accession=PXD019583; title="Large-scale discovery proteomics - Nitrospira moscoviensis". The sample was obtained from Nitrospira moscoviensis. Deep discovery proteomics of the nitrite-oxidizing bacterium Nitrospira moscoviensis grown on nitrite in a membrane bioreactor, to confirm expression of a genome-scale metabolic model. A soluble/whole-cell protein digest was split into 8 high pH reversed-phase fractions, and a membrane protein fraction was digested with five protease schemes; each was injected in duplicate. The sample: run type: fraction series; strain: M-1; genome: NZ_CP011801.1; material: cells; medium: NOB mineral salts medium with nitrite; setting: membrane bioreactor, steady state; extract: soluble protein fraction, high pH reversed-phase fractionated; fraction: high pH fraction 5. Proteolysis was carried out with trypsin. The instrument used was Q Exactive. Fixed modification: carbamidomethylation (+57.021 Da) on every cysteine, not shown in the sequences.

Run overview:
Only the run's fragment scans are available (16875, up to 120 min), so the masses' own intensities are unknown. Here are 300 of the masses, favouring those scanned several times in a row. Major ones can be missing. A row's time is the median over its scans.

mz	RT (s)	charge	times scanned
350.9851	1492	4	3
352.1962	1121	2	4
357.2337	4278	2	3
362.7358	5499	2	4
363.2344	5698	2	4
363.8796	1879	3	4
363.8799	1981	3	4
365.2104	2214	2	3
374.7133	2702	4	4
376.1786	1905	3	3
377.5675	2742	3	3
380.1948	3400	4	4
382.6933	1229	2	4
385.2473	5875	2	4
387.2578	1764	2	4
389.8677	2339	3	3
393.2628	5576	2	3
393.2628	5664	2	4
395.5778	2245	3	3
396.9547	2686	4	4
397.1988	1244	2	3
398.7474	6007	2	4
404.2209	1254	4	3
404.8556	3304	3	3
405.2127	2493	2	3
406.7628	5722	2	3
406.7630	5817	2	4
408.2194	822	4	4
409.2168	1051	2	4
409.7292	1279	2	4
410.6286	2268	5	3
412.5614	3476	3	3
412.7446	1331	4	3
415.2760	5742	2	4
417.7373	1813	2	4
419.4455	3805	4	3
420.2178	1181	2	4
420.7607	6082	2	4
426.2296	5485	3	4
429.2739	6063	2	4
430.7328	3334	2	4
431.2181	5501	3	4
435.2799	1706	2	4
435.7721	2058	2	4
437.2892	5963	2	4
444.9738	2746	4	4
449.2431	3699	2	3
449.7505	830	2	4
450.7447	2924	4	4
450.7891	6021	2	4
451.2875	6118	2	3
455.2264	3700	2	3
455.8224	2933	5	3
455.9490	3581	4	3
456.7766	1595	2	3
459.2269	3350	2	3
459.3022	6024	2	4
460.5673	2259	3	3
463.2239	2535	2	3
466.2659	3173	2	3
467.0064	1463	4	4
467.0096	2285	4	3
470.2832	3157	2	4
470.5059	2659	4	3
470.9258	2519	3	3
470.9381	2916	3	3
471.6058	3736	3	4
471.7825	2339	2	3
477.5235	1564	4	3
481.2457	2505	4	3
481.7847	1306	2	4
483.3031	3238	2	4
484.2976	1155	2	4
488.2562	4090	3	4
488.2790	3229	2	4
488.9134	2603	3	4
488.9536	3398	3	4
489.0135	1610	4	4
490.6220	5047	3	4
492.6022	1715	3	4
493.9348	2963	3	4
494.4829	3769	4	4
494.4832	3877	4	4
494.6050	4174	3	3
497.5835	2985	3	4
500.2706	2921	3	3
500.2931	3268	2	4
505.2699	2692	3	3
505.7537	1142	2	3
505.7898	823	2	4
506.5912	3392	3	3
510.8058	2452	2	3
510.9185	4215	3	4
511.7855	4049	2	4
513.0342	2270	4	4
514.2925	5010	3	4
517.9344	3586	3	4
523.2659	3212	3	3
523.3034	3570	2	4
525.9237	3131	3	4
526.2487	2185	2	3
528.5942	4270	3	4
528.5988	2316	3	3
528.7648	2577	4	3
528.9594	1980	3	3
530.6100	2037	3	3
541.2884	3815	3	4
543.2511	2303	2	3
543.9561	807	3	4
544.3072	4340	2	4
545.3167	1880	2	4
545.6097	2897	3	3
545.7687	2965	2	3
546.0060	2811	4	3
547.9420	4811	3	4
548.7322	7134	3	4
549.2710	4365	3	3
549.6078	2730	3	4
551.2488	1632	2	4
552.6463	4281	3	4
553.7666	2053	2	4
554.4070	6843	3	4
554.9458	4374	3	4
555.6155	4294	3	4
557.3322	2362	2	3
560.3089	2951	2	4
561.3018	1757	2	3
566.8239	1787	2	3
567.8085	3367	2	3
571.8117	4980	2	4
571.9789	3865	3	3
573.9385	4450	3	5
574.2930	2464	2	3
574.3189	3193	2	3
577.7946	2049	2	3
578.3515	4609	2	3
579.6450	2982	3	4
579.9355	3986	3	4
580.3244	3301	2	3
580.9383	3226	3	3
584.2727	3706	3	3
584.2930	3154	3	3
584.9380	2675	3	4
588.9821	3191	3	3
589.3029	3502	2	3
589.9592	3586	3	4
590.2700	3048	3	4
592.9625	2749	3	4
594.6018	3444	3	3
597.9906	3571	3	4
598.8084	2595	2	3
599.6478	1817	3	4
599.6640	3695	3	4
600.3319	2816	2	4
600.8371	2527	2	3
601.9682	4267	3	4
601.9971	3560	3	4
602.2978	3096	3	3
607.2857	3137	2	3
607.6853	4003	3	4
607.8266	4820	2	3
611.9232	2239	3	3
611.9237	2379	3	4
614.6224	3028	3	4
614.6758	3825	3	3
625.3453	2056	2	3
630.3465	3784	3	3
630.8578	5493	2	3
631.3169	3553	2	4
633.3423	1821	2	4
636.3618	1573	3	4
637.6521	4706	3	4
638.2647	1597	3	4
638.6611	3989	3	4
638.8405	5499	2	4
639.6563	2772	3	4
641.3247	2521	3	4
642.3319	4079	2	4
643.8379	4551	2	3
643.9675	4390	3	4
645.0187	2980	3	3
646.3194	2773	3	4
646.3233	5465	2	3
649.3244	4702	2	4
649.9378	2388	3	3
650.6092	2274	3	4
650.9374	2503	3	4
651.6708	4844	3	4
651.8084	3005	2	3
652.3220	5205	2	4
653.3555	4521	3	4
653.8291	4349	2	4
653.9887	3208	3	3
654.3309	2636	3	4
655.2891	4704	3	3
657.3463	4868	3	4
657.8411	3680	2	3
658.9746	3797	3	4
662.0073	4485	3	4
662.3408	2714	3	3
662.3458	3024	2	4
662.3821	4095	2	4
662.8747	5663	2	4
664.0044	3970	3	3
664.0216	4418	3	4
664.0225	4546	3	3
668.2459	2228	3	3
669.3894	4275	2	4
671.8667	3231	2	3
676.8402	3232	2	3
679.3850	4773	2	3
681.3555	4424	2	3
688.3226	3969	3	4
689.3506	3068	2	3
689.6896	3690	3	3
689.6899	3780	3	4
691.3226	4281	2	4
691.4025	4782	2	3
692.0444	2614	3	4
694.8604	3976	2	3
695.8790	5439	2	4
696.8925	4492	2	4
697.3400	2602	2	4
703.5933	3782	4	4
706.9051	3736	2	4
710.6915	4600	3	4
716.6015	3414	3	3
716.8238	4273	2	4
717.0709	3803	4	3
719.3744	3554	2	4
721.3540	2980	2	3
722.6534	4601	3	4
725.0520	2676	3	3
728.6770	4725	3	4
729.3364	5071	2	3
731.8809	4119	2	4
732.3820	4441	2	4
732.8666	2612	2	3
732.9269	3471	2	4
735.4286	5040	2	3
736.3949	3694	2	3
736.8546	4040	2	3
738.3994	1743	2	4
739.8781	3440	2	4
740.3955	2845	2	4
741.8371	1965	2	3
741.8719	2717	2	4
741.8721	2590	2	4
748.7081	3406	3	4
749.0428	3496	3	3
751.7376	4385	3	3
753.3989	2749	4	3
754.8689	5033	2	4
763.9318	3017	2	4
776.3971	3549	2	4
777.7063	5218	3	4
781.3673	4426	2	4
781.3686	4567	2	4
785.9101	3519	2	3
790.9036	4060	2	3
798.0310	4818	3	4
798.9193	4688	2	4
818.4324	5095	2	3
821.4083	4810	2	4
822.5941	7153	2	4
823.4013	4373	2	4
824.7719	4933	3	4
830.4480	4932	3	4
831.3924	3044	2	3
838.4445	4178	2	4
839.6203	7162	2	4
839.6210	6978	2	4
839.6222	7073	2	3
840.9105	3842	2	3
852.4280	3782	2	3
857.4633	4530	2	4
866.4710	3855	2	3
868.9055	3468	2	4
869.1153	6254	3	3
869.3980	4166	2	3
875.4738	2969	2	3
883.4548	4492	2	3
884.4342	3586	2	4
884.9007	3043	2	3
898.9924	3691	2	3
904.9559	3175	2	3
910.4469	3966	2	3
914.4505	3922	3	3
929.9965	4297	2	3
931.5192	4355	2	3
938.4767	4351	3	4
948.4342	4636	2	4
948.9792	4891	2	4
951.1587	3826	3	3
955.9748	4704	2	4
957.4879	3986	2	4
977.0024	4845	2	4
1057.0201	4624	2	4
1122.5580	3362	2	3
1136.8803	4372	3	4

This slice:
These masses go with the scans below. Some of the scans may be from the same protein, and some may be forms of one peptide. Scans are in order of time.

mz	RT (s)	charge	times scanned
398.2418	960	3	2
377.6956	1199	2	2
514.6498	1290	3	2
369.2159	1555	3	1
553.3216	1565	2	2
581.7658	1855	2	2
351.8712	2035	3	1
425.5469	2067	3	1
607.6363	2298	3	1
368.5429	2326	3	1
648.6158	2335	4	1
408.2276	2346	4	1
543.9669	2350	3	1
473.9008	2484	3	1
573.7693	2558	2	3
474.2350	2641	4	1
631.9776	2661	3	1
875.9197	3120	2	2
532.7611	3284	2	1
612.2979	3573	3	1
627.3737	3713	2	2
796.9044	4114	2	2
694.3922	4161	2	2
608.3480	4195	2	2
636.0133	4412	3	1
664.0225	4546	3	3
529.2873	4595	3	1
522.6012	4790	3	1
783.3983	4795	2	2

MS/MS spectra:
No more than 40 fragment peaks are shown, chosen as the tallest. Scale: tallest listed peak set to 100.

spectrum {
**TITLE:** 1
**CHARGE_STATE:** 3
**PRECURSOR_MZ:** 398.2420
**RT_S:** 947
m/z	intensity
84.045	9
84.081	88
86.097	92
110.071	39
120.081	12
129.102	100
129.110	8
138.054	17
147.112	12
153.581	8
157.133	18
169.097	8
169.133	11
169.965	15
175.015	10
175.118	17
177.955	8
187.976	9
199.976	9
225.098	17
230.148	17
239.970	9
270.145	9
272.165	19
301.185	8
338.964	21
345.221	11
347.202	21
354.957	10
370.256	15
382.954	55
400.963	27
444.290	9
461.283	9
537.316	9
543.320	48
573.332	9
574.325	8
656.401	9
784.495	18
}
Peptide candidates:
1) LASHKLPVATR - 99%
Assigned peaks:
175.118	y1
347.202	y3
543.320	y5
656.401	y6
784.495	y7
461.283	y8++
272.165	b3
537.316	b5
157.133	a2
84.081	K-NH3 immonium
86.097	L/I immonium
110.071	H immonium

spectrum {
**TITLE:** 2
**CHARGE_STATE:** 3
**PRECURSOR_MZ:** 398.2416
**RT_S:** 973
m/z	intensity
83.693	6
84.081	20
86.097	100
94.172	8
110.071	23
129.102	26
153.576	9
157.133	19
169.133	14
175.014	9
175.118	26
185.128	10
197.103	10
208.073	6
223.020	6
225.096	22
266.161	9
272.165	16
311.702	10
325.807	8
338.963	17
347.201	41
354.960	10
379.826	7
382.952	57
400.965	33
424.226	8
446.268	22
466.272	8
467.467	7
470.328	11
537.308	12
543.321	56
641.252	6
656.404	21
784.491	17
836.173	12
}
The same precursor as scan 1 and at about the same time. Shared peaks include that scan's b5, y1, y3, y5, y6 and y7.
Peptide candidates:
1) LASHKLPVATR - 99%
Assigned peaks:
175.118	y1
347.201	y3
446.268	y4
543.321	y5
272.165	y5++
656.404	y6
784.491	y7
185.128	b2
537.308	b5
157.133	a2
197.103	int(SH-CO)
225.096	int(SH)
266.161	int(HK)
424.226	int(ASHK)
466.272	int(SHKL)
84.081	K-NH3 immonium
86.097	L/I immonium
110.071	H immonium

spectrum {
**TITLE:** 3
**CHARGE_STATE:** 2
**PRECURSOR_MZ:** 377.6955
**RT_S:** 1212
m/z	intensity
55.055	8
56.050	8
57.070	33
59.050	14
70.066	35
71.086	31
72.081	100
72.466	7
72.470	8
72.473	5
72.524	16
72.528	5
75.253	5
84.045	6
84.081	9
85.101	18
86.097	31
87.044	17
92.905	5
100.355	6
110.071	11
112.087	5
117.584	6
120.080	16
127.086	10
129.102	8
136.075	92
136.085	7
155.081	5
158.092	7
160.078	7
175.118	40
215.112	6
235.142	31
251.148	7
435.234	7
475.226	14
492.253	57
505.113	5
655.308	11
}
Peptide candidates: unknown

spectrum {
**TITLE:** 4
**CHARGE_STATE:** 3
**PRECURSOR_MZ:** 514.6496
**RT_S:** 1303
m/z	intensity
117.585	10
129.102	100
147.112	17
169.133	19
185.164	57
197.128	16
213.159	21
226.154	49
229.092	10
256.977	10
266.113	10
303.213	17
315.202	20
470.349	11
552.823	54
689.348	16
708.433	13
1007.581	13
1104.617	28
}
Peptide candidates:
1) IVPKPVEAPKPAPAK - 90%
Assigned peaks:
147.112	y1
315.202	y3
708.433	y7
1007.581	y10
552.823	y11++
213.159	b2
129.102	y1-H2O
185.164	a2

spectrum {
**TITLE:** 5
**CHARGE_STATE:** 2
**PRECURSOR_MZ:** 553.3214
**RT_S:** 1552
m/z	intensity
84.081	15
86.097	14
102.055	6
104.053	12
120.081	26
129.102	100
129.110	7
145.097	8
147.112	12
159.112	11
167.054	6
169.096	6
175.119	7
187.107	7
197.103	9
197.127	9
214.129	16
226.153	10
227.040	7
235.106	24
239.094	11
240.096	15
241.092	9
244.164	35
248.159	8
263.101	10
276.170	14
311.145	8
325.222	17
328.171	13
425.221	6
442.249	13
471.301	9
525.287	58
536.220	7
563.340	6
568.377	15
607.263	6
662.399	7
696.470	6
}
Peptide candidates:
1) DFFKPVKPK - 99%
Assigned peaks:
147.112	y1
244.164	y2
568.377	y5
696.470	y6
263.101	b2
129.102	y1-H2O
226.153	y2-H2O
235.106	a2
325.222	int(KPV)
84.081	K-NH3 immonium
120.081	F immonium

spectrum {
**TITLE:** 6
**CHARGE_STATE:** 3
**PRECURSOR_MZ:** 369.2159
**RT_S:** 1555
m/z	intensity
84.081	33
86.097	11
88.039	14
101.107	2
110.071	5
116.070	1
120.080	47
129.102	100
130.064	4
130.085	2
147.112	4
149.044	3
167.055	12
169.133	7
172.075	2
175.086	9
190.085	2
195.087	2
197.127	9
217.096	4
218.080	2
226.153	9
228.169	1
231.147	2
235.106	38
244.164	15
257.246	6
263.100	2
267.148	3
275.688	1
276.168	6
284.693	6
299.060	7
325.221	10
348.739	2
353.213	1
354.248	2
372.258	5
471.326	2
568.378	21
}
The same neutral mass as scan 5, in a different charge state and at about the same time. Shared peaks include scan 5's b2, y1, y2 and y5.
Peptide candidates:
1) DFFKPVKPK - 99%
Assigned peaks:
147.112	y1
244.164	y2
372.258	y3
471.326	y4
568.378	y5
284.693	y5++
348.739	y6++
263.100	b2
129.102	y1-H2O
130.085	y1-NH3
226.153	y2-H2O
354.248	y3-H2O
88.039	a1
235.106	a2
325.221	int(KPV)
84.081	K-NH3 immonium
101.107	K immonium
120.080	F immonium

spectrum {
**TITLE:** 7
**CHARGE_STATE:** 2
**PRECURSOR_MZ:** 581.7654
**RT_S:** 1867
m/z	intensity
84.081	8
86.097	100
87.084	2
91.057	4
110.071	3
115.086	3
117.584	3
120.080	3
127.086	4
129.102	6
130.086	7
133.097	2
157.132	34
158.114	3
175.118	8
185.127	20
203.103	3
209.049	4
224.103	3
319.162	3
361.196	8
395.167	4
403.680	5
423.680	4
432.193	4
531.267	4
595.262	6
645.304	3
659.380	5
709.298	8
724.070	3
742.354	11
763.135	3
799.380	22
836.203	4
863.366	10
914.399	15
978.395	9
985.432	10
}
Peptide candidates:
1) IADGPNSM(+15.99)WR - 99%
Assigned peaks:
175.118	y1
361.196	y2
595.262	y4
709.298	y5
403.680	y6++
432.193	y7++
978.395	y8
185.127	b2
531.267	y4-CH4SO
645.304	y5-CH4SO
742.354	y6-CH4SO
395.167	y6-NH3++
799.380	y7-CH4SO
423.680	y7-NH3++
157.132	a2
86.097	L/I immonium

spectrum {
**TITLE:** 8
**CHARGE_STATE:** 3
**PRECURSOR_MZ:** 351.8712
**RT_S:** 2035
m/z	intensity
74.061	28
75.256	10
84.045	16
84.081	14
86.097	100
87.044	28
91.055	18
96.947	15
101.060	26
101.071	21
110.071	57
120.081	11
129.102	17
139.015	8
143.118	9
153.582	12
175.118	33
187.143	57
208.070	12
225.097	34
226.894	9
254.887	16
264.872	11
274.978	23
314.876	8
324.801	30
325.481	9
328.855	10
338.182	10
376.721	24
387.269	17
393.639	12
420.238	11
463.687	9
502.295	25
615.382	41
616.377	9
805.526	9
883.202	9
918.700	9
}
Peptide candidates:
1) TISHLDVLR - 99%
Assigned peaks:
175.118	y1
387.269	y3
502.295	y4
615.382	y5
376.721	y6++
420.238	y7++
74.061	a1
187.143	a2
225.097	int(SH)
338.182	int(ISH)
86.097	L/I immonium
110.071	H immonium

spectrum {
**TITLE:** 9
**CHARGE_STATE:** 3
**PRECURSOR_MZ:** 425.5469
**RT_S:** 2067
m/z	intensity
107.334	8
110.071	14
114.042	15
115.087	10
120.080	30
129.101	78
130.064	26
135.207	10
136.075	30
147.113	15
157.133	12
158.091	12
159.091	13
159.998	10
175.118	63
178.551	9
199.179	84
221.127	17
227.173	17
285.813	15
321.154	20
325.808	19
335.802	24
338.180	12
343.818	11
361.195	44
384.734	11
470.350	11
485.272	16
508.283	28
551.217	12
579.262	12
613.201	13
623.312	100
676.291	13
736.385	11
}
Peptide candidates:
1) KIADGPNSMWR - 90%
Assigned peaks:
175.118	y1
361.195	y2
579.262	y4
485.272	b5
158.091	y1-NH3
676.291	y5-NH3
159.091	W immonium

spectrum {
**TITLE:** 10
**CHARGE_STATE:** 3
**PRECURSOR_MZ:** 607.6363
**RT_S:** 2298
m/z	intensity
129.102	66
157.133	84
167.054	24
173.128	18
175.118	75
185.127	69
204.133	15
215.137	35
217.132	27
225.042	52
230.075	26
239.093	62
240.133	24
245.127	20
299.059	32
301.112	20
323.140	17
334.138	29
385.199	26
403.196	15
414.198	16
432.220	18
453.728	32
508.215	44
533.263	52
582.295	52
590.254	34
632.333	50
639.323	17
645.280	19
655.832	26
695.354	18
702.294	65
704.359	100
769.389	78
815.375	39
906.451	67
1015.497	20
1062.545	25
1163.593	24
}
Peptide candidates:
1) LANDPFTGVHHVTAADR - 99%
Assigned peaks:
175.118	y1
432.220	y4
533.263	y5
632.333	y6
769.389	y7
385.199	y7++
906.451	y8
453.728	y8++
1062.545	y10
1163.593	y11
582.295	y11++
655.832	y12++
704.359	y13++
185.127	b2
414.198	b4
695.354	b13++
815.375	b16-NH3++
157.133	a2
217.132	int(PF-CO)
230.075	int(ND)
245.127	int(PF)
301.112	int(AND)
403.196	int(PFTG)
639.323	int(PFTGVH)

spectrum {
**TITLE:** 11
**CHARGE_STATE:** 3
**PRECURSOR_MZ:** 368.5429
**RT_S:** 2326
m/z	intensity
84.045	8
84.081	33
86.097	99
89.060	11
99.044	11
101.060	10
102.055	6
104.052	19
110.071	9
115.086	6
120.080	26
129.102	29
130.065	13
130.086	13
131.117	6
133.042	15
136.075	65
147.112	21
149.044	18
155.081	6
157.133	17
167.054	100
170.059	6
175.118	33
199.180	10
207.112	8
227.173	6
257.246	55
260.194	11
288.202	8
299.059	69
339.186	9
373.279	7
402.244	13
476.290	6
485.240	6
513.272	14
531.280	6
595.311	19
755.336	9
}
Peptide candidates:
1) FKLSPENLR - 85%
2) anything else - 15%
Assigned peaks:
175.118	y1
288.202	y2
402.244	y3
531.280	y4
476.290	b4
513.272	y4-H2O
84.045	E-H2O immonium
84.081	K-NH3 immonium
86.097	L/I immonium
102.055	E immonium
120.080	F immonium

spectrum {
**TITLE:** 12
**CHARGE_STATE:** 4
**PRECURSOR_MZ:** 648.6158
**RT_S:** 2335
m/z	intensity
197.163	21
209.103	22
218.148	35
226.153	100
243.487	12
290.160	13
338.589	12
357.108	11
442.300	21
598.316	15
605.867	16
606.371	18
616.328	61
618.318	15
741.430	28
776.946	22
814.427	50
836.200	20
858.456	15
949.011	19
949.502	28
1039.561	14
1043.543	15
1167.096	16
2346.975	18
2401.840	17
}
Peptide candidates:
1) KLDLPKPAPLHAEAAPKPTPATEAK - 90%
Assigned peaks:
218.148	y2
616.328	y6
814.427	y8
949.011	y19++
605.867	b11++
741.430	b14++
776.946	b15++
598.316	y6-H2O
209.103	int(HA)
226.153	int(PK)
606.371	b11++ isotope

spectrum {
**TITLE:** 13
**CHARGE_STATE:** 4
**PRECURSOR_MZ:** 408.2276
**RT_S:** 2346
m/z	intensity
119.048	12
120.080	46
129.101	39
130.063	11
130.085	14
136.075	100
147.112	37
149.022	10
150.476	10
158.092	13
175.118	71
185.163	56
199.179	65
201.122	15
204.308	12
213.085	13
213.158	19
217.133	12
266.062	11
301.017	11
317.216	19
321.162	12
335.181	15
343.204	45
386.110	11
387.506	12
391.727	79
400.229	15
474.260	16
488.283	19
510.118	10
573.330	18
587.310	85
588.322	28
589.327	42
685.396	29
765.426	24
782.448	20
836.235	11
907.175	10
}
Peptide candidates:
1) KHEVTVAYITGNGLK - 90%
Assigned peaks:
147.112	y1
317.216	y3
488.283	y5
589.327	y6
765.426	b7
129.101	y1-H2O
130.085	y1-NH3
136.075	Y immonium

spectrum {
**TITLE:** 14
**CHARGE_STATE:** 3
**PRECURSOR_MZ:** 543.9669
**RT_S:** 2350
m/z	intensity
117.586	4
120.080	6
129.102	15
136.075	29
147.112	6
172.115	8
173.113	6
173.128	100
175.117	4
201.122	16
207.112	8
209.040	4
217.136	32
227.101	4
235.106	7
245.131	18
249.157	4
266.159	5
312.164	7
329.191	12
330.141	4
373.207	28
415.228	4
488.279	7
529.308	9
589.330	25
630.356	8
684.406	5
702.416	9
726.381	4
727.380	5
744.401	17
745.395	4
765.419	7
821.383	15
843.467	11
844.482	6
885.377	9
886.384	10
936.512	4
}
The same neutral mass as scan 13, in a different charge state and at about the same time. Shared peaks include that scan's b7, y1, y5 and y6.
Peptide candidates:
1) KHEVTVAYITGNGLK - 99%
Assigned peaks:
147.112	y1
488.279	y5
589.330	y6
702.416	y7
936.512	y9
266.159	b2
765.419	b7
129.102	y1-H2O
684.406	y7-H2O
136.075	Y immonium

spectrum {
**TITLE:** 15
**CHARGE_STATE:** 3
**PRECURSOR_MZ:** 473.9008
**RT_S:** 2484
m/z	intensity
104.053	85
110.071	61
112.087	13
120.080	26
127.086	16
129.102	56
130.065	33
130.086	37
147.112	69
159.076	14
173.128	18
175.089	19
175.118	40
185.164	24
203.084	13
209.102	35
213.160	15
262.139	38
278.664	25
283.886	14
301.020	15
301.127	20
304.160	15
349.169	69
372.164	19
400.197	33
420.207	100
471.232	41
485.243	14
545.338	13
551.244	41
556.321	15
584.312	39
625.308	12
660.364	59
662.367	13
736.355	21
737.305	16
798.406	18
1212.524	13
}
Peptide candidates:
1) VYHALVDAMASDK - 99%
Assigned peaks:
147.112	y1
262.139	y2
349.169	y3
175.089	y3++
420.207	y4
551.244	y5
737.305	y7
400.197	b3
471.232	b4
584.312	b5
798.406	b7
129.102	y1-H2O
130.086	y1-NH3
556.321	a5
159.076	int(AS)
185.164	int(LV-CO)
203.084	int(AM)
209.102	int(HA)
213.160	int(LV)
301.127	int(YH)
372.164	int(YHA)
104.053	M immonium
110.071	H immonium

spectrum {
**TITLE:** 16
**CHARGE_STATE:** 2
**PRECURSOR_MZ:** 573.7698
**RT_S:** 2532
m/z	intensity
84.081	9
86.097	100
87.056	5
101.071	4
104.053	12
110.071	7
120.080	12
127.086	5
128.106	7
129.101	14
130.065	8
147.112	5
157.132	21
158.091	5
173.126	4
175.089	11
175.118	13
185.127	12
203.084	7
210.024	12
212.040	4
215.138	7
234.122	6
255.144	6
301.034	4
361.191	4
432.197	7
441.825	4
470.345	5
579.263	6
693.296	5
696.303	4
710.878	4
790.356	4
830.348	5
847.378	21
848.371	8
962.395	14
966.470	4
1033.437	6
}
Relative to scan 7, this peptide measures about 15.99 Da lighter. The peaks in common include scan 7's b2, y1 and y2. Shifted by that mass: that scan's y4 to 579.263, y8 to 962.395.
Peptide candidates:
1) IADGPNSMWR - 99%
Assigned peaks:
175.118	y1
361.191	y2
579.263	y4
790.356	y6
847.378	y7
962.395	y8
1033.437	y9
185.127	b2
158.091	y1-NH3
830.348	y7-NH3
157.132	a2
86.097	L/I immonium
87.056	N immonium
104.053	M immonium

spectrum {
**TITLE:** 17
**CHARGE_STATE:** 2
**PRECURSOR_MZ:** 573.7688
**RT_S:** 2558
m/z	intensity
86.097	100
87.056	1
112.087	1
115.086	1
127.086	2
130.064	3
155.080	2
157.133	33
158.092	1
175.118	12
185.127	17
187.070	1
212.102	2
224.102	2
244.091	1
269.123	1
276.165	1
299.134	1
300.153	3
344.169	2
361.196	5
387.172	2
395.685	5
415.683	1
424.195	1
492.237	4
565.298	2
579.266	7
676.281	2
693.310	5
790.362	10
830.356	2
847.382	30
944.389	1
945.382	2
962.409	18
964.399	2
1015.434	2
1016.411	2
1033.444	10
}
The same precursor as scan 16 and at about the same time. The peaks in common include scan 16's b2, y1, y2, y4, y6, y7, y8 and y9.
Peptide candidates:
1) IADGPNSMWR - 99%
Assigned peaks:
175.118	y1
361.196	y2
492.237	y3
579.266	y4
693.310	y5
790.362	y6
395.685	y6++
847.382	y7
424.195	y7++
962.409	y8
1033.444	y9
185.127	b2
300.153	b3
158.092	y1-NH3
344.169	y2-NH3
676.281	y5-NH3
387.172	y6-NH3++
830.356	y7-NH3
415.683	y7-NH3++
945.382	y8-NH3
1015.434	y9-H2O
1016.411	y9-NH3
157.133	a2
127.086	int(GP-CO)
155.080	int(GP)
187.070	int(AD)
212.102	int(PN)
244.091	int(ADG)
269.123	int(GPN)
299.134	int(PNS)
86.097	L/I immonium
87.056	N immonium
112.087	R-NH3 immonium

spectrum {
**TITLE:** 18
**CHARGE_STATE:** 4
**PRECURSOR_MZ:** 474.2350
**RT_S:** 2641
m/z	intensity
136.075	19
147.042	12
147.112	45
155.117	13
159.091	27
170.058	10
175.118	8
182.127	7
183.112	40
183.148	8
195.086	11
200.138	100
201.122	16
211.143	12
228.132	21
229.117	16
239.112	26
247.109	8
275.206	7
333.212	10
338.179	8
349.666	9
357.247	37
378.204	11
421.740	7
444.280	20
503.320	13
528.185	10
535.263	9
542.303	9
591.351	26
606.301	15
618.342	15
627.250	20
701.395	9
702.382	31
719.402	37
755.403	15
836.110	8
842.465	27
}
Peptide candidates:
1) VTHCEVQVWHDAVSVK - 99%
Assigned peaks:
147.112	y1
333.212	y3
503.320	y5
618.342	y6
755.403	y7
378.204	y7++
201.122	b2
338.179	b3
627.250	b5
183.112	b2-H2O
528.185	int(THCE)
159.091	W immonium
Likely interfering peptide: NLQFSPIK (2+), giving b2 228.132, y3 357.247, y4 444.280, y5 591.351, y6 719.402

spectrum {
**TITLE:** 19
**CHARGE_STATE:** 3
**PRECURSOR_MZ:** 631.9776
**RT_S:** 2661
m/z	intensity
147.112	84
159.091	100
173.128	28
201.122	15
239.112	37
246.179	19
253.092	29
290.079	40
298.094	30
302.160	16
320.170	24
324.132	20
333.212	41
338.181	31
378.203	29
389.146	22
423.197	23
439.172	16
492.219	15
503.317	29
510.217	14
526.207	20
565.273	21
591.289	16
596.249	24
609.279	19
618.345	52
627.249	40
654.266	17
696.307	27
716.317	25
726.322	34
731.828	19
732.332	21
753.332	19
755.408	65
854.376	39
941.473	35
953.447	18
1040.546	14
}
Same neutral mass as scan 18, at another charge and at about the same time. The peaks in common include that scan's b3, b5, y1, y3, y5, y6, y7 and y7++.
Peptide candidates:
1) VTHCEVQVWHDAVSVK - 99%
Assigned peaks:
147.112	y1
246.179	y2
333.212	y3
503.317	y5
618.345	y6
755.408	y7
378.203	y7++
941.473	y8
1040.546	y9
565.273	y14+++
201.122	b2
338.181	b3
627.249	b5
726.322	b6
854.376	b7
953.447	b8
696.307	b11++
731.828	b12++
320.170	b3-H2O
173.128	a2
239.112	int(TH)
253.092	int(HD)
290.079	int(CE)
298.094	int(HC)
389.146	int(CEV)
423.197	int(HDAV)
439.172	int(WHD)
526.207	int(HCEV)
159.091	W immonium
732.332	b12++ isotope

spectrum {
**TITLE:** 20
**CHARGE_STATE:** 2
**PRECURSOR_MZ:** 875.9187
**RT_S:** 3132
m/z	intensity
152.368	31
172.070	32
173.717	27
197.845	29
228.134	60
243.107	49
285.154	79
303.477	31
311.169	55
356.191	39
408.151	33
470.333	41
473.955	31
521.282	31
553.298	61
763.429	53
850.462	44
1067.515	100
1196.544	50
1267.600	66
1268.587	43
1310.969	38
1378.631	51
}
Peptide candidates:
1) INGAQAEGCSPISTAFK - 99%
Assigned peaks:
553.298	y5
763.429	y7
850.462	y8
1067.515	y10
1196.544	y11
1267.600	y12
228.134	b2
285.154	b3
356.191	b4
1378.631	y13-NH3
172.070	int(NG)
243.107	int(NGA)

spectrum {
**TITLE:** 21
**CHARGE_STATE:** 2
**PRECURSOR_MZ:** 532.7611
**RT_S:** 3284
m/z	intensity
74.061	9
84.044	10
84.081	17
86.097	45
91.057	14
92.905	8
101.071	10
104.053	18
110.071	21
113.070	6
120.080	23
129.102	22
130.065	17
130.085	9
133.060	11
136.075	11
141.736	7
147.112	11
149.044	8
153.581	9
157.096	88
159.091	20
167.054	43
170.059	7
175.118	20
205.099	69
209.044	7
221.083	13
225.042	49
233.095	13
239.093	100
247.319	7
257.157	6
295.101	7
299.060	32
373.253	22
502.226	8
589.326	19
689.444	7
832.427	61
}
Peptide candidates:
1) TMGWTDVVR - 98%
Assigned peaks:
175.118	y1
373.253	y3
589.326	y5
832.427	y7
233.095	b2
257.157	y2-NH3
74.061	a1
205.099	a2
502.226	int(WTDV)
104.053	M immonium
159.091	W immonium

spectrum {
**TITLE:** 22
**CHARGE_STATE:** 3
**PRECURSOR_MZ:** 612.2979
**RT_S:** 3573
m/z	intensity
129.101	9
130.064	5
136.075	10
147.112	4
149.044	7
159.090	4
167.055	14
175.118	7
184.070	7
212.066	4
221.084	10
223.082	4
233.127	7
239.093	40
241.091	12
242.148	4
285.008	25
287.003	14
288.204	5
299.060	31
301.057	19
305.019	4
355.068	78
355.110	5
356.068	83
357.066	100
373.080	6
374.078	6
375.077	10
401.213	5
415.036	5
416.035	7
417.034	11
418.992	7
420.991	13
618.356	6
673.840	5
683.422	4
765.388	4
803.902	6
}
Peptide candidates: no reliable match

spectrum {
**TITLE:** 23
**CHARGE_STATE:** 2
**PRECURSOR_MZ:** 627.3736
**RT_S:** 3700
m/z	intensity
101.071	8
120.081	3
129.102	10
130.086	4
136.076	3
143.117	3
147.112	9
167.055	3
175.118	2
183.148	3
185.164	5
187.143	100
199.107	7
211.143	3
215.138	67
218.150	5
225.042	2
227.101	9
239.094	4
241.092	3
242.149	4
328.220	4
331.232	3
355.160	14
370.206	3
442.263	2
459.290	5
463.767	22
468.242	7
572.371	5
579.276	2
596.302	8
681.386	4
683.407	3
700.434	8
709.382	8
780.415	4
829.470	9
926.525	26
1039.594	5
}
Peptide candidates:
1) TILPEQLQLAK - 99%
Assigned peaks:
147.112	y1
218.150	y2
331.232	y3
459.290	y4
572.371	y5
700.434	y6
829.470	y7
926.525	y8
463.767	y8++
1039.594	y9
215.138	b2
328.220	b3
129.102	y1-H2O
130.086	y1-NH3
442.263	y4-NH3
683.407	y6-NH3
187.143	a2
183.148	int(LP-CO)
199.107	int(PE-CO)
211.143	int(LP)
227.101	int(PE)
242.149	int(QL)
355.160	int(PEQ)
370.206	int(QLQ)
468.242	int(LPEQ)
596.302	int(PEQLQ)
709.382	int(PEQLQL)
101.071	Q immonium

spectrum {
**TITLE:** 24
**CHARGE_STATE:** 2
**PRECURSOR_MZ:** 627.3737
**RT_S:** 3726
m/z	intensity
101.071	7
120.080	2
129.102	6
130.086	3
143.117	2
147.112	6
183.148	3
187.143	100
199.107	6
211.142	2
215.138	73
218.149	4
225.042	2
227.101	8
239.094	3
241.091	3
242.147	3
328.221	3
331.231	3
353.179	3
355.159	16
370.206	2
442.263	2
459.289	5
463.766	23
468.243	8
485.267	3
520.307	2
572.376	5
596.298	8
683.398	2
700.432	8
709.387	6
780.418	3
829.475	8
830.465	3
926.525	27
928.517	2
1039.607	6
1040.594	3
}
Same precursor as scan 23 and at about the same time. Shared peaks include that scan's y3, y4, y5, y6, y7, y8, y8++ and y9.
Peptide candidates:
1) TILPEQLQLAK - 99%
Assigned peaks:
147.112	y1
218.149	y2
331.231	y3
459.289	y4
572.376	y5
700.432	y6
829.475	y7
926.525	y8
463.766	y8++
1039.607	y9
520.307	y9++
215.138	b2
328.221	b3
129.102	y1-H2O
130.086	y1-NH3
442.263	y4-NH3
187.143	a2
183.148	int(LP-CO)
199.107	int(PE-CO)
211.142	int(LP)
227.101	int(PE)
242.147	int(QL)
355.159	int(PEQ)
370.206	int(QLQ)
468.243	int(LPEQ)
596.298	int(PEQLQ)
709.387	int(PEQLQL)
101.071	Q immonium

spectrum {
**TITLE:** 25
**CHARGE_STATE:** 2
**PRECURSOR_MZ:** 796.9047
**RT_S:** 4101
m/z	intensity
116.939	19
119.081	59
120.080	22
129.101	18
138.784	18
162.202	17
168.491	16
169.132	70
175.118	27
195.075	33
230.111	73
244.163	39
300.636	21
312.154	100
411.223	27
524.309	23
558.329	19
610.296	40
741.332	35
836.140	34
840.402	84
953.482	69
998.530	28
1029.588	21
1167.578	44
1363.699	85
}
Peptide candidates:
1) TQPVDVIVMGTYGGR - 99%
Assigned peaks:
175.118	y1
610.296	y6
741.332	y7
840.402	y8
953.482	y9
1167.578	y11
1363.699	y13
230.111	b2
312.154	int(PVD)
411.223	int(PVDV)
524.309	int(PVDVI)

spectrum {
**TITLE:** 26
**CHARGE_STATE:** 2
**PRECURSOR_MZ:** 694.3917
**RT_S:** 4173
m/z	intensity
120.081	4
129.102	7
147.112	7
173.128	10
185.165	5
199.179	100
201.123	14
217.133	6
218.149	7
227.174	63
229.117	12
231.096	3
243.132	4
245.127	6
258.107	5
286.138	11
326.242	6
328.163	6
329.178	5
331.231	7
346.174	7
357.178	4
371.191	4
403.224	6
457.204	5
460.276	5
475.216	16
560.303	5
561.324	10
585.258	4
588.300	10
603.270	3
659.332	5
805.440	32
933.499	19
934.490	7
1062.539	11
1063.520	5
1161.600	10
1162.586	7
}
Peptide candidates:
1) LIVEGAPFTEIAK - 99%
Assigned peaks:
147.112	y1
218.149	y2
331.231	y3
460.276	y4
561.324	y5
805.440	y7
403.224	y7++
933.499	y9
1062.539	y10
1161.600	y11
227.174	b2
326.242	b3
129.102	y1-H2O
201.123	y2-NH3
199.179	a2
217.133	int(PF-CO)
229.117	int(VE)
231.096	int(TE)
243.132	int(EI)
245.127	int(PF)
258.107	int(EGA)
286.138	int(VEG)
328.163	int(PFT-H2O)
346.174	int(PFT)
357.178	int(VEGA)
475.216	int(PFTE)
588.300	int(PFTEI)
659.332	int(PFTEIA)
120.081	F immonium

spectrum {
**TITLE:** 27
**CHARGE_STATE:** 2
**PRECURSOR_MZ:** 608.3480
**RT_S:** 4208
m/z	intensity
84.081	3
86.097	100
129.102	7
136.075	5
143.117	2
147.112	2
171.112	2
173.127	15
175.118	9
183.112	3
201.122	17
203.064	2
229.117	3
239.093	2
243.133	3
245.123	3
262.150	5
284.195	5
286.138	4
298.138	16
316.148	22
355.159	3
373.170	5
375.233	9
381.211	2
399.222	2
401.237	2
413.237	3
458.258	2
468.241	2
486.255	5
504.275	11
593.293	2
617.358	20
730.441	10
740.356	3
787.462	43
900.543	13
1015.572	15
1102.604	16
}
Peptide candidates:
1) ISDLGLIEISR - 99%
Assigned peaks:
175.118	y1
262.150	y2
375.233	y3
504.275	y4
617.358	y5
730.441	y6
787.462	y7
900.543	y8
1015.572	y9
1102.604	y10
201.122	b2
316.148	b3
486.255	b5
245.123	y2-NH3
183.112	b2-H2O
298.138	b3-H2O
468.241	b5-H2O
173.127	a2
458.258	a5
143.117	int(LG-CO)
171.112	int(LG)
203.064	int(SD)
229.117	int(DL)
243.133	int(IE)
284.195	int(LGL)
286.138	int(DLG)
373.170	int(SDLG)
399.222	int(DLGL)
413.237	int(GLIE)
86.097	L/I immonium

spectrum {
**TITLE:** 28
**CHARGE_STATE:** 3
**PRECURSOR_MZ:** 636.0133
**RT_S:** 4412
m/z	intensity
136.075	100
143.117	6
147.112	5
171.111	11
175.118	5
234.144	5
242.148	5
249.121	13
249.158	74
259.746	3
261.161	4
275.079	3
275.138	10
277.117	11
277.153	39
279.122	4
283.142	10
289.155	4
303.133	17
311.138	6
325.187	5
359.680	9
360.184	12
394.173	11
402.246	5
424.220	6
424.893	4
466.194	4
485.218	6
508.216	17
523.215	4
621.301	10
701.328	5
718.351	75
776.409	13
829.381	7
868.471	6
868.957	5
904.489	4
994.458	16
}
Peptide candidates:
1) VAALPERPEDALLENLR - 45%
2) anything else - 55%
Assigned peaks:
175.118	y1
402.246	y3
776.409	y13++
868.471	y15++
171.111	b2
242.148	b3
143.117	a2

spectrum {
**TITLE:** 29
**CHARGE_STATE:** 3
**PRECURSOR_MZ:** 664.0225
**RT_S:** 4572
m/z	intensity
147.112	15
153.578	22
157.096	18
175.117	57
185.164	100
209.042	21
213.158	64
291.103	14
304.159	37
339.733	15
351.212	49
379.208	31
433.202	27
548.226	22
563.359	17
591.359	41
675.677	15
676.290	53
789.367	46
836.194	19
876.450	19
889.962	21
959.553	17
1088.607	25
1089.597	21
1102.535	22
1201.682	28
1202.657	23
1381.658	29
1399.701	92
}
Peptide candidates:
1) IVIGAHPTVAELLQDEER - 99%
Assigned peaks:
175.117	y1
304.159	y2
433.202	y3
548.226	y4
676.290	y5
789.367	y6
1102.535	y9
1399.701	y12
213.158	b2
591.359	b6
959.553	b10
1088.607	b11
1201.682	b12
185.164	a2
563.359	a6
379.208	int(IGAH)

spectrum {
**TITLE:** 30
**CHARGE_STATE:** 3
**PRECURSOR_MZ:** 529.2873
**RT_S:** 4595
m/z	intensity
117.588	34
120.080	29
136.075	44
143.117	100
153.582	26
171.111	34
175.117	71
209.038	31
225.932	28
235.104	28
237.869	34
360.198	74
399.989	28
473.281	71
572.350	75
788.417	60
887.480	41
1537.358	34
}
Peptide candidates:
1) AVDSGGVLVSEVLANR - 90%
Assigned peaks:
175.117	y1
360.198	y3
473.281	y4
572.350	y5
788.417	y7
887.480	y8
171.111	b2
143.117	a2

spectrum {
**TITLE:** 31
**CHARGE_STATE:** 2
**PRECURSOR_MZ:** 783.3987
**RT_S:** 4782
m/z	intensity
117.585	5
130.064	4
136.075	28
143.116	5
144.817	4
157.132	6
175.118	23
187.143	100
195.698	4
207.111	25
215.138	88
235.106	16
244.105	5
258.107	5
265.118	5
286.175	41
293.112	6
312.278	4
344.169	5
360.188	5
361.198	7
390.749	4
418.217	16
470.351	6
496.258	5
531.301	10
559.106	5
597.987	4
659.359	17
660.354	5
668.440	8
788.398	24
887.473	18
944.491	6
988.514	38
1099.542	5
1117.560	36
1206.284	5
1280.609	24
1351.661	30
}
Peptide candidates:
1) TLAYETVEQLGWR - 99%
Assigned peaks:
175.118	y1
361.198	y2
418.217	y3
531.301	y4
659.359	y5
788.398	y6
887.473	y7
988.514	y8
1117.560	y9
1280.609	y10
1351.661	y11
215.138	b2
286.175	b3
344.169	y2-NH3
1099.542	y9-H2O
187.143	a2
207.111	int(AY-CO)
235.106	int(AY)
244.105	int(GW)
258.107	int(EQ)
265.118	int(YE-CO)
293.112	int(YE)
136.075	Y immonium

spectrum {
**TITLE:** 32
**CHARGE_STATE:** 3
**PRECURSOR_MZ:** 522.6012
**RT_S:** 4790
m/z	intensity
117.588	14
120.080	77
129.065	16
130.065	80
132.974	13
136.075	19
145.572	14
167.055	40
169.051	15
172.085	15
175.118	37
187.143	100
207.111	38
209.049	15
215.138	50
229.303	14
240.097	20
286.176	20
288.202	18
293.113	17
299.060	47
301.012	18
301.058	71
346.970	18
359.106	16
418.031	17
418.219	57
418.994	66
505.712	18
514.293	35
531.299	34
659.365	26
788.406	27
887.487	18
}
The same neutral mass as scan 31, at another charge and at about the same time. The peaks in common include that scan's b2, b3, y1, y3, y4, y5, y6 and y7.
Peptide candidates:
1) TLAYETVEQLGWR - 99%
Assigned peaks:
175.118	y1
418.219	y3
531.299	y4
659.365	y5
788.406	y6
887.487	y7
215.138	b2
286.176	b3
187.143	a2
136.075	Y immonium

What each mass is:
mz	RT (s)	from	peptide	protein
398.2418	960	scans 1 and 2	LASHKLPVATR	rplP
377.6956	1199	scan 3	no label	-
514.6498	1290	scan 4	IVPKPVEAPKPAPAK	TonB protein (A0A0K2GGK2)
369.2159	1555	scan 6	DFFKPVKPK	thrC
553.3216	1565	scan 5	DFFKPVKPK	thrC
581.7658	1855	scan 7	IADGPNSM(+15.99)WR	thrC
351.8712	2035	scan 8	TISHLDVLR	dabA
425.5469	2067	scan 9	KIADGPNSMWR	thrC
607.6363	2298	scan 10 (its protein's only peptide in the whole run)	LANDPFTGVHHVTAADR	Putative Small-conductance mechanosensitive channel MscS (A0A0K2GEC1) (rests on one peptide)
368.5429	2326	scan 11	FKLSPENLR	histidine kinase (A0A0K2G6M1)
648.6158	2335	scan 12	KLDLPKPAPLHAEAAPKPTPATEAK	TonB protein (A0A0K2GGK2)
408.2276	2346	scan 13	KHEVTVAYITGNGLK	thrC
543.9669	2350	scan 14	KHEVTVAYITGNGLK	thrC
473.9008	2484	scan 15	VYHALVDAMASDK	rng
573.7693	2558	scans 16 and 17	IADGPNSMWR	thrC
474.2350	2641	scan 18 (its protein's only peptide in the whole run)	VTHCEVQVWHDAVSVK	Uncharacterized protein (A0A0K2G727) (rests on one peptide)
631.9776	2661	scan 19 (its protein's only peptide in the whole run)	VTHCEVQVWHDAVSVK	Uncharacterized protein (A0A0K2G727) (rests on one peptide)
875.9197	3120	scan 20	INGAQAEGCSPISTAFK	thrC
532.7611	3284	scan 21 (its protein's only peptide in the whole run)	TMGWTDVVR	Transcriptional regulator, MarR family (A0A0K2GC37) (rests on one peptide)
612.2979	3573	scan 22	no label	-
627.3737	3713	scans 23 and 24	TILPEQLQLAK	Uncharacterized protein (A0A0K2GEW9)
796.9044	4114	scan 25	TQPVDVIVMGTYGGR	Putative Universal stress protein (A0A0K2GH90)
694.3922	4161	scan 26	LIVEGAPFTEIAK	Putative Universal stress protein (A0A0K2GH90)
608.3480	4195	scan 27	ISDLGLIEISR	rng
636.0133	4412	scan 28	VAALPERPEDALLENLR (only a guess)	dabA, if the peptide is right
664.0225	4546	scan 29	IVIGAHPTVAELLQDEER	rng
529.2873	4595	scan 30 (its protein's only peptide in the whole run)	AVDSGGVLVSEVLANR	Putative ABC transporter, permease component (A0A0K2G8X3) (rests on one peptide)
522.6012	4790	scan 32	TLAYETVEQLGWR	thrC
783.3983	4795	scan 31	TLAYETVEQLGWR	thrC

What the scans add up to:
- Scans 4 and 12: 2 peptides of TonB protein (NITMOv2_3698, A0A0K2GGK2). These scans cover residues 78-92 and 212-236 of its 350 residues.
- Scans 5, 6, 7, 9, 13, 14, 16, 17, 20, 31 and 32: 6 peptides of Threonine synthase (thrC, A0A0K2GD70). These scans cover residues 48-58, 215-227, 265-281, 285-293 and 366-380 of its 416 residues.
- Scans 15, 27 and 29: 3 peptides of Ribonuclease G (rng, A0A0K2G8M1). These scans cover residues 373-385, 393-403 and 453-470 of its 502 residues.
- Scans 25 and 26: 2 peptides of Putative Universal stress protein (NITMOv2_3830, A0A0K2GH90). These scans cover residues 97-109 and 113-127 of its 169 residues.